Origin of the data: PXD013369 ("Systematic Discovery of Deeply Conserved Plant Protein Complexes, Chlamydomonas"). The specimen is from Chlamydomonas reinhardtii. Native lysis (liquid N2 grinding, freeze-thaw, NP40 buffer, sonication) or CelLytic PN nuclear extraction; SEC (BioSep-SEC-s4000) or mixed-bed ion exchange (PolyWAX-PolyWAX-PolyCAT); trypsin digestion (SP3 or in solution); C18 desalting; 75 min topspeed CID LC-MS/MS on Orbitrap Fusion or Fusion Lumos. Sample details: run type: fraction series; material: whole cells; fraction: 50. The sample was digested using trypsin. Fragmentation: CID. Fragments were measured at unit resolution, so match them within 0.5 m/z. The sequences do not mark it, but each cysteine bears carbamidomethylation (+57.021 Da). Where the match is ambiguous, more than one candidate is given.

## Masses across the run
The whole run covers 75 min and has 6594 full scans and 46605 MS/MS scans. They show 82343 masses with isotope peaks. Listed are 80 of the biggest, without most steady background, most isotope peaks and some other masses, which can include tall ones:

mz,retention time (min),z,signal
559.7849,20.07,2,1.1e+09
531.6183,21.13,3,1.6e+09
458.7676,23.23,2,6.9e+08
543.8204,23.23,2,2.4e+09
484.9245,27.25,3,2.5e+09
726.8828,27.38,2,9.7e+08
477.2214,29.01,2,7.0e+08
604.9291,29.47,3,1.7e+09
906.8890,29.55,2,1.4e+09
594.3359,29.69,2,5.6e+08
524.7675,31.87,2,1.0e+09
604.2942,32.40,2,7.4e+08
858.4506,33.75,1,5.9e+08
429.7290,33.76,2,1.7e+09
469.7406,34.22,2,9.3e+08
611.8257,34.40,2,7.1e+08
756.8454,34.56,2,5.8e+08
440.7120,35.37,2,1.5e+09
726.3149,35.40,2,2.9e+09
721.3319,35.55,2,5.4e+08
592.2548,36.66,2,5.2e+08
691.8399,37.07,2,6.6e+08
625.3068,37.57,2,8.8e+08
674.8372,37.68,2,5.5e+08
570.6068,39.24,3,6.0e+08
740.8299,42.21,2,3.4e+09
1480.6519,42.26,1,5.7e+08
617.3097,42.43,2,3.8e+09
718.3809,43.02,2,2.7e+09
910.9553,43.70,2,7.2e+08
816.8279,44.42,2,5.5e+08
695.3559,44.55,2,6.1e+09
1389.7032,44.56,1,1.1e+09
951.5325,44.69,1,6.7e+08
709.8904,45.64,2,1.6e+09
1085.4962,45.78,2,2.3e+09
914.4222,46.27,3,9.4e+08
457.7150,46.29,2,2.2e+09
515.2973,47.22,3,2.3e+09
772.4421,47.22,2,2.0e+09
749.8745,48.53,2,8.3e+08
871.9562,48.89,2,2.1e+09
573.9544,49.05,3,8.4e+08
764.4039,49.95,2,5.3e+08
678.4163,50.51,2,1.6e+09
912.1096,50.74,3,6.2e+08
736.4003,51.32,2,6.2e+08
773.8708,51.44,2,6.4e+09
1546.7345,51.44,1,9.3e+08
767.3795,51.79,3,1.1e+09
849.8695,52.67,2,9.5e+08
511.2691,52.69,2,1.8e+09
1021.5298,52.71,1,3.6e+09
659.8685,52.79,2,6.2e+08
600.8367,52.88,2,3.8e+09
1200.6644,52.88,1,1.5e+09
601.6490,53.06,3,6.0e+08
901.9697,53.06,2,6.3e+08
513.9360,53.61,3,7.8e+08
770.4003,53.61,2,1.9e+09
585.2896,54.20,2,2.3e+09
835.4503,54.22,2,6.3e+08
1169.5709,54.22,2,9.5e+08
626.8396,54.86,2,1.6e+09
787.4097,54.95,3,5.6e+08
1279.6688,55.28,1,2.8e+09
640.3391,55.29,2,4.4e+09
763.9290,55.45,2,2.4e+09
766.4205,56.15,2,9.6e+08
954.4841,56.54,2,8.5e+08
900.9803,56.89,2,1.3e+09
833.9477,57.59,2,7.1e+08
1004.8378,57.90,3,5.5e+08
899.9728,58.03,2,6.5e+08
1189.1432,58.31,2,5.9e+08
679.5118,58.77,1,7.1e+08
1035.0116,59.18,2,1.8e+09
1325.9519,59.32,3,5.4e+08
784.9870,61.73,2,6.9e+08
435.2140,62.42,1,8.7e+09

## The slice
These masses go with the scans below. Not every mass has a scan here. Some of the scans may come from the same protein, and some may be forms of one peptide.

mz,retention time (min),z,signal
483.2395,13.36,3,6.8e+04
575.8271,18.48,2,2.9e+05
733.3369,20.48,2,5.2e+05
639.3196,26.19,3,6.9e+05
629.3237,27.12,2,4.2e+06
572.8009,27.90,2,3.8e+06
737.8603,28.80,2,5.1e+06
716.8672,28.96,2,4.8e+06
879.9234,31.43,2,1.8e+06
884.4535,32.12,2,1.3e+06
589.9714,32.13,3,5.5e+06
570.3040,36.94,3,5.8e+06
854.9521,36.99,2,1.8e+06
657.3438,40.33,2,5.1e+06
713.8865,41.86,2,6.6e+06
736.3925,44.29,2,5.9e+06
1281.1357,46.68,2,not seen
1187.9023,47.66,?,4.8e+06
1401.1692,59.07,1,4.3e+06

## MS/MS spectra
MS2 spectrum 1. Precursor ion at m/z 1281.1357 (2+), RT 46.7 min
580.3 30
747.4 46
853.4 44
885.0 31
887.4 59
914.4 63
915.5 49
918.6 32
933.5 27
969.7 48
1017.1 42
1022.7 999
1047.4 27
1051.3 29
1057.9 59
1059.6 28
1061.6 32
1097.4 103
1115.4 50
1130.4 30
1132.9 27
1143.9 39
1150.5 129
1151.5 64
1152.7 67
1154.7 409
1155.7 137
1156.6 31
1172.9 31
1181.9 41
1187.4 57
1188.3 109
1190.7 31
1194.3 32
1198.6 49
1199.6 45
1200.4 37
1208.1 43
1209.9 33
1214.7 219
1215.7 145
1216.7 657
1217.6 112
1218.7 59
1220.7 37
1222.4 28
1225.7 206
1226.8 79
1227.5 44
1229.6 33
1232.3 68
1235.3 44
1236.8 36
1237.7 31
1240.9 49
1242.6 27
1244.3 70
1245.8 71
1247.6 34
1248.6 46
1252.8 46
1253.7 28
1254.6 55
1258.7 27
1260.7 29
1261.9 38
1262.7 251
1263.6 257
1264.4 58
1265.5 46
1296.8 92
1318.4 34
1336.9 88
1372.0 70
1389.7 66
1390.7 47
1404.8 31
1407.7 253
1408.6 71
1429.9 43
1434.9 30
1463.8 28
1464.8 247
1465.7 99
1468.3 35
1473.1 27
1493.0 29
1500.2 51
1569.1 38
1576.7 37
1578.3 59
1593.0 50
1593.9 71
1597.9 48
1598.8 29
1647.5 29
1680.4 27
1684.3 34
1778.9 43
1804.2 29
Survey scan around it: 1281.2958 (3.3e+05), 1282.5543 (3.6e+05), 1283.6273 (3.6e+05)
Suggested sequence: SSSAGGAPPAGEQPAAAPGLGAEAEAALR
Reliability: strong, 90%
Also possible: none
Protein: Uncharacterized protein (CHLRE_07g336750v5, A0A2K3DKA0)
Peak labels: y22 2+ 1022.7, y12 1154.7, b17 1407.7, y16 1464.8, y13 1225.7, y12 13C 1155.7, y26 2+ 1150.5, b13 1097.4, y16 13C 1465.7, y14 1296.8, y13 13C 1226.8, b17 13C 1408.6, b17-H2O 1389.7, y9 887.4, y17 1593.0, b15-NH3 1248.6, y19 1778.9, b15-H2O 1247.6

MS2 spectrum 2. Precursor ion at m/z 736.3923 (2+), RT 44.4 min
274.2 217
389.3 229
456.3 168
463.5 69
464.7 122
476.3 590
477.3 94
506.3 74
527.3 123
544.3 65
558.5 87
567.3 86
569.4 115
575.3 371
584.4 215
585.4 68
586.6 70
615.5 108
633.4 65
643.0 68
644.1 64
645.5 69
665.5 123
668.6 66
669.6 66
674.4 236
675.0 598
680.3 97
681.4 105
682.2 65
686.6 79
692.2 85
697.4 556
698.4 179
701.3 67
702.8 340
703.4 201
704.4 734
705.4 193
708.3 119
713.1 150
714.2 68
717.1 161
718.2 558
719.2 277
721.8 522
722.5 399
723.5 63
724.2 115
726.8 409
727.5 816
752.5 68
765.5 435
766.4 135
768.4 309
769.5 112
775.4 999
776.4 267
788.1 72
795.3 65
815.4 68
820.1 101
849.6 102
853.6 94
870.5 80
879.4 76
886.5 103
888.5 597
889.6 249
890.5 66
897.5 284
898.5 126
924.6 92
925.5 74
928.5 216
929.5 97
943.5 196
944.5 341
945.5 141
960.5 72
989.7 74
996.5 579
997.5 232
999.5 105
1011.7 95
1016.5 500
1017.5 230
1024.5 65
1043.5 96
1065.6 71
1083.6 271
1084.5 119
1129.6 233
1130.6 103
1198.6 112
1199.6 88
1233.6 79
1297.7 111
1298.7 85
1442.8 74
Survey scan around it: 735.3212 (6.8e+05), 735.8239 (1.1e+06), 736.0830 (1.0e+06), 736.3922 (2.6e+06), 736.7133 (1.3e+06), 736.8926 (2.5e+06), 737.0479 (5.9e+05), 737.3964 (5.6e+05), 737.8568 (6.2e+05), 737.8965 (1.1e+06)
Suggested sequence: AAAELQLAEVSDVR
Reliability: very strong, 99%
Also possible: none
Protein: Uncharacterized protein (CHLRE_07g336750v5, A0A2K3DKA0)
Peak labels: y7 775.4, parent-H2O 2+ 727.5, y6 704.4, y8 888.5, y4 476.3, b10 996.5, b7 697.4, y9 1016.5, y5 575.3, b8 768.4, b9 897.5, b11 1083.6, y7 13C 776.4, y8 13C 889.6, y10 1129.6, b10 13C 997.5, y9 13C 1017.5, y3 389.3, y2 274.2, b6 584.4, y6 13C 705.4, b7 13C 698.4, b5 456.3, b9 13C 898.5, y12 2+ 665.5, b11 13C 1084.5, b8 13C 769.5, b12 1198.6, b13 1297.7, y9-NH3 999.5, y10 13C 1130.6, y4 13C 477.3, b12 13C 1199.6, b6-NH3 567.3, b13 13C 1298.7, y8-H2O 870.5, b9-H2O 879.4, b11-H2O 1065.6, b6 13C 585.4

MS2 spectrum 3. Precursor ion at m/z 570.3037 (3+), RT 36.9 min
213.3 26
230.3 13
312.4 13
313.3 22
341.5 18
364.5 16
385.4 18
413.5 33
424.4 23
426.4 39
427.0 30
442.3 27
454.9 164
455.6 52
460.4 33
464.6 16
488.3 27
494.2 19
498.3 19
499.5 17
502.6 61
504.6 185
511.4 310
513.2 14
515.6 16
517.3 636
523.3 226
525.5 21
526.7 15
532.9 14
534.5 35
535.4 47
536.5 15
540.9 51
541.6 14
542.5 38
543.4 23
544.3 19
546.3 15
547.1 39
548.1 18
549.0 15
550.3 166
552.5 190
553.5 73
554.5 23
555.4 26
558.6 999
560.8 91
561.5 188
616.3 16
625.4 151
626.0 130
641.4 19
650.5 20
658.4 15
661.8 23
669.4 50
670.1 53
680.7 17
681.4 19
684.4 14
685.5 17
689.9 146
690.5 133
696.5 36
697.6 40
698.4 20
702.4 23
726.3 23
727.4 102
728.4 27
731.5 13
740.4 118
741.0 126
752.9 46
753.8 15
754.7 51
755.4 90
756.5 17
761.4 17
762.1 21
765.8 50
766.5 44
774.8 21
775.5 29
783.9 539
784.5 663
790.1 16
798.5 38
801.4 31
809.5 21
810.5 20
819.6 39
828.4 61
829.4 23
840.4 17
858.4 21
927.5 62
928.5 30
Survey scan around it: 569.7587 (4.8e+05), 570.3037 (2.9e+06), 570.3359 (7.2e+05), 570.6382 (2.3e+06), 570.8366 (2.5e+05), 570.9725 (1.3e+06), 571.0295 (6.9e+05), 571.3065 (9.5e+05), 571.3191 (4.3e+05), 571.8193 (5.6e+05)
Suggested sequence: AASTEELVGGLHQQLR
Reliability: very strong, 99%
Also possible: none
Protein: Uncharacterized protein (CHLRE_07g336750v5, A0A2K3DKA0)
Peak labels: y14 2+ 783.9, y14 3+ 523.3, y9 2+ 504.6, y8 2+ 454.9, y11 2+ 625.4, y12 2+ 689.9, y13 2+ 740.4, y10 2+ 560.8, y15 2+ 819.6, b8 801.4, b9 858.4

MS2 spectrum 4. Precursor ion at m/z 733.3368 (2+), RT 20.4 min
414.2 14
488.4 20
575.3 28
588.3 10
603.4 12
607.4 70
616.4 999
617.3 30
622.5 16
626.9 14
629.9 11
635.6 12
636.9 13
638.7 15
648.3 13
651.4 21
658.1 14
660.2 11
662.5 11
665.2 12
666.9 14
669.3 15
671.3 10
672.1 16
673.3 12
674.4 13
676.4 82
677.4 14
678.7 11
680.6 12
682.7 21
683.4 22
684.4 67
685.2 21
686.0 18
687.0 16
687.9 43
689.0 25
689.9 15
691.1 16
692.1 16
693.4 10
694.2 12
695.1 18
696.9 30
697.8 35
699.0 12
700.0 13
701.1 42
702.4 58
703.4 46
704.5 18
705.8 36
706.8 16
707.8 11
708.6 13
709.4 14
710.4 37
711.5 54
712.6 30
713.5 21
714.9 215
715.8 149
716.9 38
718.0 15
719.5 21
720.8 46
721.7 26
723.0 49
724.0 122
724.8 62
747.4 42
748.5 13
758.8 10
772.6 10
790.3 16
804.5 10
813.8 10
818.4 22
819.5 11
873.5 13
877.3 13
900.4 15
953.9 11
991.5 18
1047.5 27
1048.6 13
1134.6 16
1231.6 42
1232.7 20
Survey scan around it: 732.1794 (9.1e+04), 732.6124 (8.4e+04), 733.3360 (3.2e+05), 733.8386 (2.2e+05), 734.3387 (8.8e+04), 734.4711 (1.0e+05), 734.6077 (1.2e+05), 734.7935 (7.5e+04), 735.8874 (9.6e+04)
Suggested sequence: SFPSGGDAATSGGGAAR
Reliability: very strong, 99%
Also possible: none
Protein: Uncharacterized protein (CHLRE_07g336750v5, A0A2K3DKA0)
Peak labels: y15 2+ 616.4, parent-H2O 2+ 724.0, y8 676.4, y9 747.4, y15 1231.6, y7 575.3, y13 1047.5, y10 818.4, b8 719.5, y6 488.4, y15 13C 1232.7, y8 13C 677.4, y13 13C 1048.6, y9 13C 748.5, y10 13C 819.5

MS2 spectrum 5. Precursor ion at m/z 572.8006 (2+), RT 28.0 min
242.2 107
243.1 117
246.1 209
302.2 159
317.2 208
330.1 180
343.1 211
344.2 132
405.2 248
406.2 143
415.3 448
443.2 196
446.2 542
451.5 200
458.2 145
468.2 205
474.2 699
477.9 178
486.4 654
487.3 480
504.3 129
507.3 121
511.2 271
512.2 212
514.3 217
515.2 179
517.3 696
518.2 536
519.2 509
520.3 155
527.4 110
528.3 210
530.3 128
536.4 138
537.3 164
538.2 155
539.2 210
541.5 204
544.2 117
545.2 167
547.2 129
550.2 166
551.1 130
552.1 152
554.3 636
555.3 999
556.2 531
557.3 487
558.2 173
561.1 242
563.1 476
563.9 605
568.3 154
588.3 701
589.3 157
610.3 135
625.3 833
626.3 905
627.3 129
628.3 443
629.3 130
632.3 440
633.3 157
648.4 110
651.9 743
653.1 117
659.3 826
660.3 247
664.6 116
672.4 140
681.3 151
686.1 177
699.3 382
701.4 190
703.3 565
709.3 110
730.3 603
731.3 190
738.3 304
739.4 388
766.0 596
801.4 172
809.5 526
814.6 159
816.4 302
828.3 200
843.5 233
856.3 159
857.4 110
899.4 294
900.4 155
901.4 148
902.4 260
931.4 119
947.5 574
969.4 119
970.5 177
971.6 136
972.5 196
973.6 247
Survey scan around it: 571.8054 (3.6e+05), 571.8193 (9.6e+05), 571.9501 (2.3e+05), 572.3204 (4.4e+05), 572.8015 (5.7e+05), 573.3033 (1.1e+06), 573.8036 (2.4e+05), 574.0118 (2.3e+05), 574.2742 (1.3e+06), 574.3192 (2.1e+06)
Suggested sequence: TAELAAAAEAAR
Reliability: very strong, 99%
Also possible: none
Protein: Uncharacterized protein (CHLRE_07g336750v5, A0A2K3DKA0)
Peak labels: y7 659.3, y6 588.3, y5 517.3, b5 486.4, parent-H2O 2+ 563.9, y8 730.3, y4 446.2, b4 415.3, b7 628.3, b8 699.3, b10 899.4, y7 13C 660.3, y9 843.5, b6-H2O 539.2, y2 246.1, y3 317.2, b5-H2O 468.2, b9 828.3, y10 972.5, y8 13C 731.3, b11 970.5, b3 302.2, y6 13C 589.3, b10 13C 900.4, b8-H2O 681.3, b11 13C 971.6, b7-H2O 610.3, b7 13C 629.3

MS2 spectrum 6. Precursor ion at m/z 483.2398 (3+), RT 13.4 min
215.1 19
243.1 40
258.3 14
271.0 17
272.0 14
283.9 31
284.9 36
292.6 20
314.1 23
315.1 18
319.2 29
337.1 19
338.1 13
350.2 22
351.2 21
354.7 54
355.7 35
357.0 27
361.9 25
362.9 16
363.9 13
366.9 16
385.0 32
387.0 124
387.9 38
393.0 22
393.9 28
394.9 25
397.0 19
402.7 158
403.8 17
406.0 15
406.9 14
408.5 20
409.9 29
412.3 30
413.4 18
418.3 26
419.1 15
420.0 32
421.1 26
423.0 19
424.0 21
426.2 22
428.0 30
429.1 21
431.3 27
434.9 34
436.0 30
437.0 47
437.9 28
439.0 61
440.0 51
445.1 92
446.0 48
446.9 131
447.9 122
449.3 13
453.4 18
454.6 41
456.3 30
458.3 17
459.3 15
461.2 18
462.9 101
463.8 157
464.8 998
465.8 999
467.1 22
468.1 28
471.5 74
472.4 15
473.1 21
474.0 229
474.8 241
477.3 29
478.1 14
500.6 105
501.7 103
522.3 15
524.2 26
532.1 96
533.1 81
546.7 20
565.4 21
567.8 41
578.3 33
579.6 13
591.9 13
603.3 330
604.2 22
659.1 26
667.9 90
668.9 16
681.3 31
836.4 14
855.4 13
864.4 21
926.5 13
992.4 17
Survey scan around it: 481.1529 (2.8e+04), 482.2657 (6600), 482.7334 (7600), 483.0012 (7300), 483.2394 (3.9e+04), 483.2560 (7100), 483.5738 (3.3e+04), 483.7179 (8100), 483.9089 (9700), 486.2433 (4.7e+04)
Suggested sequence: LEAAHAAAEQHGSR
Reliability: very strong, 99%
Also possible: none
Protein: Uncharacterized protein (CHLRE_07g336750v5, A0A2K3DKA0)
Peak labels: y12 2+ 603.3, y12 3+ 402.7, y9 2+ 463.8, y10 2+ 532.1, y13 2+ 667.9, y11 2+ 567.8, b2 243.1, y4 456.3, y3 319.2, b3 314.1, b9 864.4

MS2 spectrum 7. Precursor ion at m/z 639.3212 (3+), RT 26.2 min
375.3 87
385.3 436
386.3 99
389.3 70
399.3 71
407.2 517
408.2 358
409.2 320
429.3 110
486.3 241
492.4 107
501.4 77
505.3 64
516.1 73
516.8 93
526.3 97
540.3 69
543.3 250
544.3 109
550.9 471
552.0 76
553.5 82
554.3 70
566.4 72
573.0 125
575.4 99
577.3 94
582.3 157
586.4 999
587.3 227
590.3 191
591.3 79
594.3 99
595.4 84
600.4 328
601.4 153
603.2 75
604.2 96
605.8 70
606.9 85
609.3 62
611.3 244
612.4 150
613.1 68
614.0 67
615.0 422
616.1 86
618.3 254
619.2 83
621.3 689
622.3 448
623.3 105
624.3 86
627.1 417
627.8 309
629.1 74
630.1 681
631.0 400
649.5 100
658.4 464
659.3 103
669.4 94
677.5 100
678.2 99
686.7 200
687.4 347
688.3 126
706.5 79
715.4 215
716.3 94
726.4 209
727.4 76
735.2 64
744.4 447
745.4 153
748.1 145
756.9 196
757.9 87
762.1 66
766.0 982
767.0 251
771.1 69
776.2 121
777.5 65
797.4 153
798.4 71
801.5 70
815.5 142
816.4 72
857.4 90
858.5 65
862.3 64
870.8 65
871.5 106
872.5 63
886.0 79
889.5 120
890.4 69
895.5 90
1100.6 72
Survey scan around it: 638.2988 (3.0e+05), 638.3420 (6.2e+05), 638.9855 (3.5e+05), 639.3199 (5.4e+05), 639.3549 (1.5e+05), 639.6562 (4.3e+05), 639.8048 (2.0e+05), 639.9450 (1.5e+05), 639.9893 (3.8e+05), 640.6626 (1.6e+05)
Suggested sequence: RFAPADQAGGEAGSGGTPLR as its M+1 isotope
Reliability: very strong, 99%
Also possible: none
Protein: Uncharacterized protein (CHLRE_07g336750v5, A0A2K3DKA0)
Peak labels: b12 2+ 586.4, b17 2+ 766.0, b11 2+ 550.9, b14 2+ or b6 658.4, y8 744.4, y3 385.3, b13 2+ 615.0, y7 687.4, y6 600.4, y5 or b5 543.3, y4 486.3, b16 2+ 715.4, y8-H2O 726.4, y15 2+ or b15 2+ 686.7, y6-H2O 582.3, y6 13C 601.4, y8 13C 745.4, y9-H2O or y18-H2O 2+ 797.4, y9 815.5, y7 13C 688.3, b8 2+ 429.3, b14-H2O 2+ 649.5, y3 13C 386.3, b5-NH3 or y5-NH3 526.3, y7-H2O 669.4, b8 857.4, b3 375.3, y11 2+ 501.4, b11 1100.6, y9 13C 816.4, b13-H2O 2+ 605.8, y17 2+ 771.1

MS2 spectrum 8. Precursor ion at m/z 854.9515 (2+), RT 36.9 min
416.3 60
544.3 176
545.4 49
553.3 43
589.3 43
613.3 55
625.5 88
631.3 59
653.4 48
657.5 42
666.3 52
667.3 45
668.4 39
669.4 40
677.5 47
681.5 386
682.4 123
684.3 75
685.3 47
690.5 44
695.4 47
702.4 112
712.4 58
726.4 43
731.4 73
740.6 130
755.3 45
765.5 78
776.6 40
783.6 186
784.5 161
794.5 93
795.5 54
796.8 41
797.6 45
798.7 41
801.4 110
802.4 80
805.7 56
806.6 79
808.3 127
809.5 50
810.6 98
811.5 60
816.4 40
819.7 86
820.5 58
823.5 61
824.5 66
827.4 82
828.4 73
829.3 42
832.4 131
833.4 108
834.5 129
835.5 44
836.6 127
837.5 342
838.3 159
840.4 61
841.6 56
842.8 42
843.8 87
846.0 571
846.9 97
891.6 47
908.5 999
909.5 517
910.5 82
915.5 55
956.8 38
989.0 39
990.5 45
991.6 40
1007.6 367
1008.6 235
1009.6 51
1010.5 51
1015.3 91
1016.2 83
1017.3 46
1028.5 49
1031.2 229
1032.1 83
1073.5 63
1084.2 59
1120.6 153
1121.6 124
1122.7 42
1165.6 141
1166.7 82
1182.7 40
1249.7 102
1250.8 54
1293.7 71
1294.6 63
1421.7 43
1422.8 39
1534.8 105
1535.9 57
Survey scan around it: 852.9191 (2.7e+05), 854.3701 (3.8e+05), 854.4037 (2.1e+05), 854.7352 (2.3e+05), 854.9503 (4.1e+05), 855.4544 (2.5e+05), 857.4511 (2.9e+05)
The same neutral mass as scan 3, at another charge and at about the same time. Shared peaks include scan 3's b8, y11 2+, y13 2+ and y15 2+.
Suggested sequence: AASTEELVGGLHQQLR
Reliability: very strong, 99%
Also possible: none
Protein: Uncharacterized protein (CHLRE_07g336750v5, A0A2K3DKA0)
Peak labels: y8 908.5, parent-H2O 2+ 846.0, y8 13C 909.5, y5 681.5, y9 1007.6, y9 13C 1008.6, y4 544.3, y10 1120.6, b12 1165.6, y13 2+ 740.6, y7-NH3 834.5, y10 13C 1121.6, y5 13C 682.4, b7 702.4, b8 801.4, b15 1534.8, y11 1249.7, y15-H2O 2+ 810.6, y6 794.5, y11 2+ 625.5, y15 2+ 819.7, b12 13C 1166.7, b7-H2O 684.3, b13 1293.7, b13 13C 1294.6, b9-H2O 840.4, y3 416.3, b15 13C 1535.9, b10 915.5, y11 13C 1250.8, y6 13C 795.5, b11 1028.5, y4 13C 545.4, y8-NH3 891.6, y7-NH3 13C 835.5, b14 1421.7, b6 589.3, b14 13C 1422.8

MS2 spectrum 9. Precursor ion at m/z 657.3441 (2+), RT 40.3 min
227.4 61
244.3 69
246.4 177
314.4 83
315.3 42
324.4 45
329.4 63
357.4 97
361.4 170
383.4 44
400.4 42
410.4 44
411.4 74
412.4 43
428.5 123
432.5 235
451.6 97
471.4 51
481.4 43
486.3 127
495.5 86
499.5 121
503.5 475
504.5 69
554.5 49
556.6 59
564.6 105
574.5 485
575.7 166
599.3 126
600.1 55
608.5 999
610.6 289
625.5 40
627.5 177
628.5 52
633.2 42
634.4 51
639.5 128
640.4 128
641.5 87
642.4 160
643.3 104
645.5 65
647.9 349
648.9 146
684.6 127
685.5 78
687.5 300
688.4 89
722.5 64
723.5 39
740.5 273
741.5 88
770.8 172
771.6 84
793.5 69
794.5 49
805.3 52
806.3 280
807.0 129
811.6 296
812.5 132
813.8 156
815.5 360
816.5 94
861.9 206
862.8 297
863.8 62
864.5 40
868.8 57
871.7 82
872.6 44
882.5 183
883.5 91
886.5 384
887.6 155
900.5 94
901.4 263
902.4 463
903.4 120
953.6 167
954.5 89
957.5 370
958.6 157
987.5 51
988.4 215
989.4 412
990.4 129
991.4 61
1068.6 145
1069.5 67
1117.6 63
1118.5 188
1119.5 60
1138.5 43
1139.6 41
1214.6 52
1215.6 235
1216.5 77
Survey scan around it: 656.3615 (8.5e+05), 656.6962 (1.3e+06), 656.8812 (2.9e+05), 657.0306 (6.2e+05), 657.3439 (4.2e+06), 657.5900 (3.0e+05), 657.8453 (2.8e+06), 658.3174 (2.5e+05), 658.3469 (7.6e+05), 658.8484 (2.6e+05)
Suggested sequence: ADGLAAQLAAADAR
Reliability: very strong, 99%
Also possible: none
Protein: Uncharacterized protein (CHLRE_07g336750v5, A0A2K3DKA0)
Peak labels: y6 574.5, y5 503.5, y9 886.5, y10 957.5, y8 815.5, parent-H2O 2+ 647.9, y7 687.5, b9 811.6, b8 740.5, y4 432.5, b10 882.5, b7 627.5, y2 246.4, y3 361.4, b11 953.6, y10 13C 958.6, y9 13C 887.6, b12 1068.6, b9 13C 812.5, y5-NH3 486.3, b5 428.5, b6 499.5, y12 2+ 564.6, b4 357.4, y8 13C 816.5, b10 13C 883.5, b11 13C 954.5, y7 13C 688.4, b8 13C 741.5, b3 244.3, y5 13C 504.5, b9-H2O 793.5, b12 13C 1069.5, b8-H2O 722.5, a4 329.4, b7 13C 628.5, a6 471.4, b5-H2O 410.4, b6-H2O 481.4, a5 400.4

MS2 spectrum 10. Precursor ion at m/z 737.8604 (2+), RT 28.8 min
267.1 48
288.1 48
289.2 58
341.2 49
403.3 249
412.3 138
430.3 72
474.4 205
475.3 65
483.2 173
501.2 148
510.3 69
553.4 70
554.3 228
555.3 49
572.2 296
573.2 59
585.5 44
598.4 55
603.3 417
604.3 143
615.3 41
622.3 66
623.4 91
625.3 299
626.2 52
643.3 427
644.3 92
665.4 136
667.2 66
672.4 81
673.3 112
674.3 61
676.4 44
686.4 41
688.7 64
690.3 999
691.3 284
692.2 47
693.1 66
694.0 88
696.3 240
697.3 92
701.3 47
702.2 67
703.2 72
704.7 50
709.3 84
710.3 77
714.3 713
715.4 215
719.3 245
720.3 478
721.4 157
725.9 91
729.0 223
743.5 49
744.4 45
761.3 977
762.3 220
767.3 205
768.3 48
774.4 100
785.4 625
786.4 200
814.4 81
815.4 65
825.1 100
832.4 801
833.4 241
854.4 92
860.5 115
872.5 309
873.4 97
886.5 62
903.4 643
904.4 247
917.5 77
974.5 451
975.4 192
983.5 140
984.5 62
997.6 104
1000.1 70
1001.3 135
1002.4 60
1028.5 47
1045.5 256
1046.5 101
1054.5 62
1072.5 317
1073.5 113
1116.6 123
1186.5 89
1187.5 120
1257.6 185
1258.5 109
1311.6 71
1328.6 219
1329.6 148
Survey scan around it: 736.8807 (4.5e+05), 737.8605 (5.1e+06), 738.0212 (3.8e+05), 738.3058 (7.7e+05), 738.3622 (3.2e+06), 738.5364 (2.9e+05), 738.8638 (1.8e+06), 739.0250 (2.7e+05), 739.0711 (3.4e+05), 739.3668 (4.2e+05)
Suggested sequence: SEAAAAAAAASEANAAK
Reliability: very strong, 99%
Also possible: none
Protein: Uncharacterized protein (CHLRE_07g336750v5, A0A2K3DKA0)
Peak labels: y7 690.3, y8 761.3, y9 832.4, b9 714.3, y10 903.4, b10 785.4, y11 974.5, b8 643.3, y6 603.3, b13 1072.5, b11 872.5, b8-H2O 625.3, b7 572.2, y7 13C 691.3, y12 1045.5, y4 403.3, y10 13C 904.4, y9 13C 833.4, b9-H2O 696.3, b7-H2O 554.3, parent-H2O 2+ 729.0, y8 13C 762.3, b16 1328.6, b9 13C 715.4, b10-H2O 767.3, y5 474.4, b10 13C 786.4, y11 13C 975.4, b15 1257.6, b6-H2O 483.2, b6 501.2, b16 13C 1329.6, y6 13C 604.3, b12-H2O 983.5, b5-H2O 412.3, y13 1116.6, y14 1187.5, b13 13C 1073.5, y7-NH3 673.3, y12 13C 1046.5, b11 13C 873.4, b9-H2O 13C 697.3, b11-H2O 854.4, b8 13C 644.3, b14 1186.5, y7-H2O 672.4, y9-H2O 814.4, b5 430.3, b16-NH3 1311.6, y5 13C 475.3, y10-NH3 886.5, b13-H2O 1054.5, b12-H2O 13C 984.5, y7-NH3 13C 674.3, b7 13C 573.2, y3 289.2, b8-H2O 13C 626.2, b4-H2O 341.2, y8-H2O 743.5, b7-H2O 13C 555.3, b3 288.1, b10-H2O 13C 768.3, y12-NH3 1028.5, a8 615.3

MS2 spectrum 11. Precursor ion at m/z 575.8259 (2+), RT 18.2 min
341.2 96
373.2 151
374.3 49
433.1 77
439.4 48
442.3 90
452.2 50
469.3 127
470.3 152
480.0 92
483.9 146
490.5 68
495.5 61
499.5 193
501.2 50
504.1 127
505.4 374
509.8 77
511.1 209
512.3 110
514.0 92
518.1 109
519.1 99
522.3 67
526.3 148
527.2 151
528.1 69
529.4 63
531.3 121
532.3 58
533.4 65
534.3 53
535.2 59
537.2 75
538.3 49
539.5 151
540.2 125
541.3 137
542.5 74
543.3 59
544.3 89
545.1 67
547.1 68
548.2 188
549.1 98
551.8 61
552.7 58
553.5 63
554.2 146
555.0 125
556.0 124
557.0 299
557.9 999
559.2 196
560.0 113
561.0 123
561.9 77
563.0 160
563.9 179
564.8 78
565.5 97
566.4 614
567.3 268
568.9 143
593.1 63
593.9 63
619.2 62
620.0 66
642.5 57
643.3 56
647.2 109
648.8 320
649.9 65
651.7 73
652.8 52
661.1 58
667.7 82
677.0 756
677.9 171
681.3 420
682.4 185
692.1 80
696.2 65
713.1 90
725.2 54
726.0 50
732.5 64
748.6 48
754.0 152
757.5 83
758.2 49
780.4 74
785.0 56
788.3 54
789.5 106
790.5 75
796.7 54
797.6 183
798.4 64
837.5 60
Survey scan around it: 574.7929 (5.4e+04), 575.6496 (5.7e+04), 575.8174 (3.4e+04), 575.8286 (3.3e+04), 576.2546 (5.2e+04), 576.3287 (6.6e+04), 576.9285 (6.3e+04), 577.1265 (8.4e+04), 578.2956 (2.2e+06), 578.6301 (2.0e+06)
Suggested sequence: LAEGVPDKPPK
Reliability: very strong, 99%
Also possible: none
Protein: Uncharacterized protein (CHLRE_07g336750v5, A0A2K3DKA0)
Peak labels: y6 681.3, b5 470.3, y4 469.3, y3 341.2, y7 780.4, y8 837.5

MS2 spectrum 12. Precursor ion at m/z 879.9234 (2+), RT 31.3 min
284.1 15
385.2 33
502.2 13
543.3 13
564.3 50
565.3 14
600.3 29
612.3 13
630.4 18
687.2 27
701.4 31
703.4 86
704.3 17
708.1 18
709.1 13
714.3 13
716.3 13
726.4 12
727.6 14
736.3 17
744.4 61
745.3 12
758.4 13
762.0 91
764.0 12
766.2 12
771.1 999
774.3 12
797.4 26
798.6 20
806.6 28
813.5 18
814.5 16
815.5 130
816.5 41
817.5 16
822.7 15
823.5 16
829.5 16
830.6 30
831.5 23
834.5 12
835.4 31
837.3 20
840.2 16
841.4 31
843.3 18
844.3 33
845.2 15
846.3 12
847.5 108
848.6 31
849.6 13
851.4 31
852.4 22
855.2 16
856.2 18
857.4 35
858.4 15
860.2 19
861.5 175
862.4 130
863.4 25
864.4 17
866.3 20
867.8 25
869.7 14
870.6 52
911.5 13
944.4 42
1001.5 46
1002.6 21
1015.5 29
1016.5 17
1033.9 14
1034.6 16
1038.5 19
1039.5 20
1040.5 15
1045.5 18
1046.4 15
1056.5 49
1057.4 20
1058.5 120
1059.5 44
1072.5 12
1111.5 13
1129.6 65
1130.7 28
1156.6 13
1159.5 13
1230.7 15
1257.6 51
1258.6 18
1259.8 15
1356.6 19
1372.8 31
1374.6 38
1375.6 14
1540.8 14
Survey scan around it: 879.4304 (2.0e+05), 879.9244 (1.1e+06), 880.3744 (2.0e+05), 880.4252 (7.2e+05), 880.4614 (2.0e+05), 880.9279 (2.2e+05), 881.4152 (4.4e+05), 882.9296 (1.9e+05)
Suggested sequence: FAPADQAGGEAGSGGTPLR
Reliability: very strong, 99%
Also possible: none
Protein: Uncharacterized protein (CHLRE_07g336750v5, A0A2K3DKA0)
Peak labels: y17 2+ 771.1, y9 815.5, y12 1058.5, y17-H2O 2+ 762.0, y13 1129.6, y8 744.4, y14 1257.6, y11 1001.5, y12 13C 1059.5, y9 13C 816.5, b16 1374.6, y3 385.2, b7 701.4, y15 1372.8, b11 1015.5, y6 600.3, y13 13C 1130.7, y18 2+ 806.6, y11 13C 1002.6, y14 13C 1258.6, b11 13C 1016.5, b16 13C 1375.6, y8 13C 745.3

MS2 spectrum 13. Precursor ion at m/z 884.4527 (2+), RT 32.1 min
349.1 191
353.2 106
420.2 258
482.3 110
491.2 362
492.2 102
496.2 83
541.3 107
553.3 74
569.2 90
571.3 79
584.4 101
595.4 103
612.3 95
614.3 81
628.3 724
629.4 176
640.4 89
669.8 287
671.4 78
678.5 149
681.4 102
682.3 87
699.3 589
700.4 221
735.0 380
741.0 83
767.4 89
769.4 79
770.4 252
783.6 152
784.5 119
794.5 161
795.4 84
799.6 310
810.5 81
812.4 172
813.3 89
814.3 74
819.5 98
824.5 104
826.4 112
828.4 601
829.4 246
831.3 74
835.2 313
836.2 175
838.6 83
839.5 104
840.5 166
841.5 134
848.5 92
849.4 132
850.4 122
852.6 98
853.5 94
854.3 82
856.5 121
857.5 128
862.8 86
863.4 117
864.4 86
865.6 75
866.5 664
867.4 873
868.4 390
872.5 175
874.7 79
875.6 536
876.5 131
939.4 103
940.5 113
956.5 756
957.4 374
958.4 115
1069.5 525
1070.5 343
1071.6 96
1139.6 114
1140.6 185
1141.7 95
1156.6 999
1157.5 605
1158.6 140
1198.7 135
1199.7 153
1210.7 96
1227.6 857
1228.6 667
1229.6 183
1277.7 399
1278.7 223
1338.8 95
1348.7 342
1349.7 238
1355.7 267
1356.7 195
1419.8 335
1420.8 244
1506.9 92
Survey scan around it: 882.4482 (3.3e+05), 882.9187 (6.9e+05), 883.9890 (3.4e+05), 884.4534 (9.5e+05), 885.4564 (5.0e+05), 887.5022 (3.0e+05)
Suggested sequence: VAELQASLQEAHAASSR
Reliability: very strong, 99%
Also possible: none
Protein: Uncharacterized protein (CHLRE_07g336750v5, A0A2K3DKA0)
Peak labels: y11 1156.6, y12 1227.6, y9 956.5, y6 628.3, y12 13C 1228.6, y11 13C 1157.5, y8 828.4, y7 or b7 699.3, parent-H2O 2+ 875.6, y10 1069.5, b12 1277.7, y14 2+ 735.0, y9 13C 957.4, y5 491.2, y10 13C 1070.5, b13 1348.7, b14 1419.8, y16 2+ 835.2, y15 2+ 799.6, y13 1355.7, y4 420.2, y8 13C 829.4, b14 13C 1420.8, b13 13C 1349.7, b12 13C 1278.7, y13 13C 1356.7, y3 349.1, b11 1140.6, y6 13C 629.4, b8 812.4, b8-H2O 794.5, y13 2+ 678.5, y11-NH3 1139.6, b9 940.5, b5 541.3, b6-NH3 595.4, y9-NH3 939.4, b7-H2O or y7-H2O 681.4, y5 13C 492.2, a6 584.4, b6 612.3, b11 13C 1141.7, b15 1506.9, b8 13C 813.3, y12 2+ 614.3, a7 671.4

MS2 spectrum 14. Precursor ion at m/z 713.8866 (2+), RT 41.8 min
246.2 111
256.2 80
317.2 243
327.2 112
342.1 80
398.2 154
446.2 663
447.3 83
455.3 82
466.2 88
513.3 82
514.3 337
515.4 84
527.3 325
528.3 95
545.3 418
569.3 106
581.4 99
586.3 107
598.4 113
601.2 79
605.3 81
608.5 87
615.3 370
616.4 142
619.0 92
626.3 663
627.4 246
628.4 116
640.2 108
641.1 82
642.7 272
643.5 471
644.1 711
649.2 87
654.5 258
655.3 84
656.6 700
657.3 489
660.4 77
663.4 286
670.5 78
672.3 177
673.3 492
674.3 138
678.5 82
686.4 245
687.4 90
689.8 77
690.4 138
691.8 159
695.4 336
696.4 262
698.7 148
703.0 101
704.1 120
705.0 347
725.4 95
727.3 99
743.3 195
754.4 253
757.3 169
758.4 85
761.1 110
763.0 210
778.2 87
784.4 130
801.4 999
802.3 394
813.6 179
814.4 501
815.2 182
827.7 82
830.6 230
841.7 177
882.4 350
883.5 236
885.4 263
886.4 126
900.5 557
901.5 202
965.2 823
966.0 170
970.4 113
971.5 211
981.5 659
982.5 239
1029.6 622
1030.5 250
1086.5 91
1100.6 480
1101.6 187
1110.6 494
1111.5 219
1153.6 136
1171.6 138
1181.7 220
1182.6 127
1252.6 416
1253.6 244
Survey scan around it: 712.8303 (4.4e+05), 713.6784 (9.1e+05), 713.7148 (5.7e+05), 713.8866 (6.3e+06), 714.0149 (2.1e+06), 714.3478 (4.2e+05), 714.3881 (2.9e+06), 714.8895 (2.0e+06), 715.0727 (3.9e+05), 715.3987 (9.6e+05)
Suggested sequence: AALAAEVQQVEAAR
Reliability: very strong, 99%
Also possible: none
Protein: Uncharacterized protein (CHLRE_07g336750v5, A0A2K3DKA0)
Peak labels: y7 801.4, b7 626.3, y4 446.2, b10 981.5, y9 1029.6, y8 900.5, b11 1110.6, y6 673.3, y10 1100.6, y5 545.3, b13 1252.6, y7 13C 802.3, b9 882.4, parent-H2O 2+ 705.0, b6 527.3, b8 754.4, y9 13C 1030.5, b7 13C 627.4, b13 13C 1253.6, y3 317.2, b10 13C 982.5, b12 1181.7, b11 13C 1111.5, y8 13C 901.5, y10 13C 1101.6, b5 398.2, y6 13C 674.3, y11 1171.6, y7-NH3 784.4, b12 13C 1182.6, b4 327.2, y2 246.2, y11 2+ 586.3, y4 13C 447.3, y13 2+ 678.5, b3 256.2

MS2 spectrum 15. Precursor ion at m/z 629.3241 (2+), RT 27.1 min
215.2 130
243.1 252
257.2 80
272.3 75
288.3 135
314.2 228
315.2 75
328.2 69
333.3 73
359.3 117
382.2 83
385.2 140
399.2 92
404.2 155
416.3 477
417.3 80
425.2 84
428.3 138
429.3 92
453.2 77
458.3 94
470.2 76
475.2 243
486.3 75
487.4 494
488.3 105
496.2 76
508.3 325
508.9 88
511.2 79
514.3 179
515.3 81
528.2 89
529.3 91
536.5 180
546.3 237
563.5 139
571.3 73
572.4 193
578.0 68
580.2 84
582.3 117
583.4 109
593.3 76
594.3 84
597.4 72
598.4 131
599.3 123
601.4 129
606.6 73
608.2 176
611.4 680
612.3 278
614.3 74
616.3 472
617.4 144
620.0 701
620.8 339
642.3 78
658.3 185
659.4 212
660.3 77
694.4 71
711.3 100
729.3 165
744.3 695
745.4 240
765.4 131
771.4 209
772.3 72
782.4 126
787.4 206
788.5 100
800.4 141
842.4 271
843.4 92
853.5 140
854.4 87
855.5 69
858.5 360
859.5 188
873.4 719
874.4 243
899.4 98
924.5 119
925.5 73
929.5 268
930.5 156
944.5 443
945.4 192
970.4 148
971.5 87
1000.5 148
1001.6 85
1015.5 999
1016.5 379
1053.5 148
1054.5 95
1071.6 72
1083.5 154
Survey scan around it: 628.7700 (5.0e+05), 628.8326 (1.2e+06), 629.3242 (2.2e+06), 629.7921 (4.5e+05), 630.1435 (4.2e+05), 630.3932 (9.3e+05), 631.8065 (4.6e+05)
Suggested sequence: LEAAEQEAGALR
Reliability: very strong, 99%
Also possible: none
Protein: Uncharacterized protein (CHLRE_07g336750v5, A0A2K3DKA0)
Peak labels: y10 1015.5, y8 873.4, parent-H2O 2+ 620.0, y7 744.3, y5 487.4, y4 416.3, y6 616.3, y9 944.5, y10 13C 1016.5, y10 2+ 508.3, b8 842.4, b2 243.1, y8 13C 874.4, y7 13C 745.4, b3 314.2, b7 771.4, y9 13C 945.4, b5 514.3, b11 1083.5, b10 970.4, y6 13C 617.4, b4 385.2, y2 288.3, y6-H2O 598.4, a2 215.2, y3 359.3, y5 13C 488.3, b9 899.4, y4-NH3 399.2, b8 13C 843.4, b10 13C 971.5, b5 13C 515.3, y4 13C 417.3, b6 642.3, y5-NH3 470.2, b5-H2O 496.2, a5 486.3, a6 614.3, b7 13C 772.3

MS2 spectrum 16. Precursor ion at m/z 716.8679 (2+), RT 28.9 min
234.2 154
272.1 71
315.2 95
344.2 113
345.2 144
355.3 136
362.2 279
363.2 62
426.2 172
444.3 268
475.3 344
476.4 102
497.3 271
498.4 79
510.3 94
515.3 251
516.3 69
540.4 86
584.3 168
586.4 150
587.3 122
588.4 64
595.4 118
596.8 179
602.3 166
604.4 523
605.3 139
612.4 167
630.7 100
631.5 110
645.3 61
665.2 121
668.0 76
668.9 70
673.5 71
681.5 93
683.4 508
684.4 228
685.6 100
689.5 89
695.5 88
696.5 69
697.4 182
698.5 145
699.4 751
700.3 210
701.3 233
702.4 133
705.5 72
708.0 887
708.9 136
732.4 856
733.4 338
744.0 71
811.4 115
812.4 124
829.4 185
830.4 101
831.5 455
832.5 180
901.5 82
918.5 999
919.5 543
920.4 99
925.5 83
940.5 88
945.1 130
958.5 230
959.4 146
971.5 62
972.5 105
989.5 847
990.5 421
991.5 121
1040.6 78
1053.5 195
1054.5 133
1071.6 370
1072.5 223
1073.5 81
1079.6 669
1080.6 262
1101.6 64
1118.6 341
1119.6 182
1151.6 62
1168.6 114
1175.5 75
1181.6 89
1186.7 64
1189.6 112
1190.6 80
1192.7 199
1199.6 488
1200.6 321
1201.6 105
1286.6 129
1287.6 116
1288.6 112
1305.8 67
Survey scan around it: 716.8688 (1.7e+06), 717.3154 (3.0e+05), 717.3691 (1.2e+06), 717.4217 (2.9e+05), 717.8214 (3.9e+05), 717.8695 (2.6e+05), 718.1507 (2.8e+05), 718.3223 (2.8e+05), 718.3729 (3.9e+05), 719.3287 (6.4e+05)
Suggested sequence: ATAAEASVQELQSK
Reliability: very strong, 99%
Also possible: none
Protein: Uncharacterized protein (CHLRE_07g336750v5, A0A2K3DKA0)
Peak labels: y8 918.5, parent-H2O 2+ 708.0, y6 732.4, y9 989.5, y8 13C 919.5, y5 604.4, b8-H2O 683.4, b12 1199.6, y7 831.5, y9 13C 990.5, b11 1071.6, y4 475.3, y10 1118.6, y6 13C 733.4, b12 13C 1200.6, y3 362.2, b6-H2O 497.3, b5 444.3, b6 515.3, b8 701.3, b10 958.5, b8-H2O 13C 684.4, b11 13C 1072.5, b11-H2O 1053.5, b9 829.4, y10 13C 1119.6, y7 13C 832.5, b5-H2O 426.2, b7-H2O 584.3, b7 602.3, y2 234.2, b10 13C 959.4, y3-NH3 345.2, y5 13C 605.3, b8 13C 702.4, b13 1286.6, b9-NH3 812.4, y11 2+ 595.4, b13 13C 1287.6, b9-H2O 811.4, y3-H2O 344.2, y11 1189.6, y4 13C 476.4, b9 13C 830.4, b4 315.2, y13 2+ 681.5, b12-H2O 1181.6, b10-H2O 940.5, y8-NH3 901.5, y11 13C 1190.6, b6-H2O 13C 498.4, b6 13C 516.3, y10-NH3 1101.6, y9-H2O 971.5, y3 13C 363.2

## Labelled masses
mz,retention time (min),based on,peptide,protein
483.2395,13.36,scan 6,LEAAHAAAEQHGSR,Uncharacterized protein (A0A2K3DKA0)
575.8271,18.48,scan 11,LAEGVPDKPPK,Uncharacterized protein (A0A2K3DKA0)
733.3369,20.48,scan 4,SFPSGGDAATSGGGAAR,Uncharacterized protein (A0A2K3DKA0)
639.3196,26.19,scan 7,RFAPADQAGGEAGSGGTPLR as its M+1 isotope,Uncharacterized protein (A0A2K3DKA0)
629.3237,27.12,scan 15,LEAAEQEAGALR,Uncharacterized protein (A0A2K3DKA0)
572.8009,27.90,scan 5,TAELAAAAEAAR,Uncharacterized protein (A0A2K3DKA0)
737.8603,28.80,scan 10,SEAAAAAAAASEANAAK,Uncharacterized protein (A0A2K3DKA0)
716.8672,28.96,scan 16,ATAAEASVQELQSK,Uncharacterized protein (A0A2K3DKA0)
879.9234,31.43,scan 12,FAPADQAGGEAGSGGTPLR,Uncharacterized protein (A0A2K3DKA0)
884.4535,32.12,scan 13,VAELQASLQEAHAASSR,Uncharacterized protein (A0A2K3DKA0)
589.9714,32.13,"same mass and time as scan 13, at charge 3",VAELQASLQEAHAASSR,Uncharacterized protein (A0A2K3DKA0)
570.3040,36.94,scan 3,AASTEELVGGLHQQLR,Uncharacterized protein (A0A2K3DKA0)
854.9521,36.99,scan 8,AASTEELVGGLHQQLR,Uncharacterized protein (A0A2K3DKA0)
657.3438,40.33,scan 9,ADGLAAQLAAADAR,Uncharacterized protein (A0A2K3DKA0)
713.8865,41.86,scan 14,AALAAEVQQVEAAR,Uncharacterized protein (A0A2K3DKA0)
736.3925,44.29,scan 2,AAAELQLAEVSDVR,Uncharacterized protein (A0A2K3DKA0)
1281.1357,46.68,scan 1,SSSAGGAPPAGEQPAAAPGLGAEAEAALR,Uncharacterized protein (A0A2K3DKA0)
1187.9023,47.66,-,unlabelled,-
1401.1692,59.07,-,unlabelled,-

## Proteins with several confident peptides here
- Scans 1, 2, 3, 4, 5, 6, 7, 8, 9, 10, 11, 12, 13, 14, 15 and 16: 15 peptides of Uncharacterized protein (CHLRE_07g336750v5, A0A2K3DKA0). These scans cover residues 593-603, 611-647, 729-757, 870-897, 992-1034, 1076-1092, 1129-1140, 1143-1172 and 1185-1198 of its 3869 residues.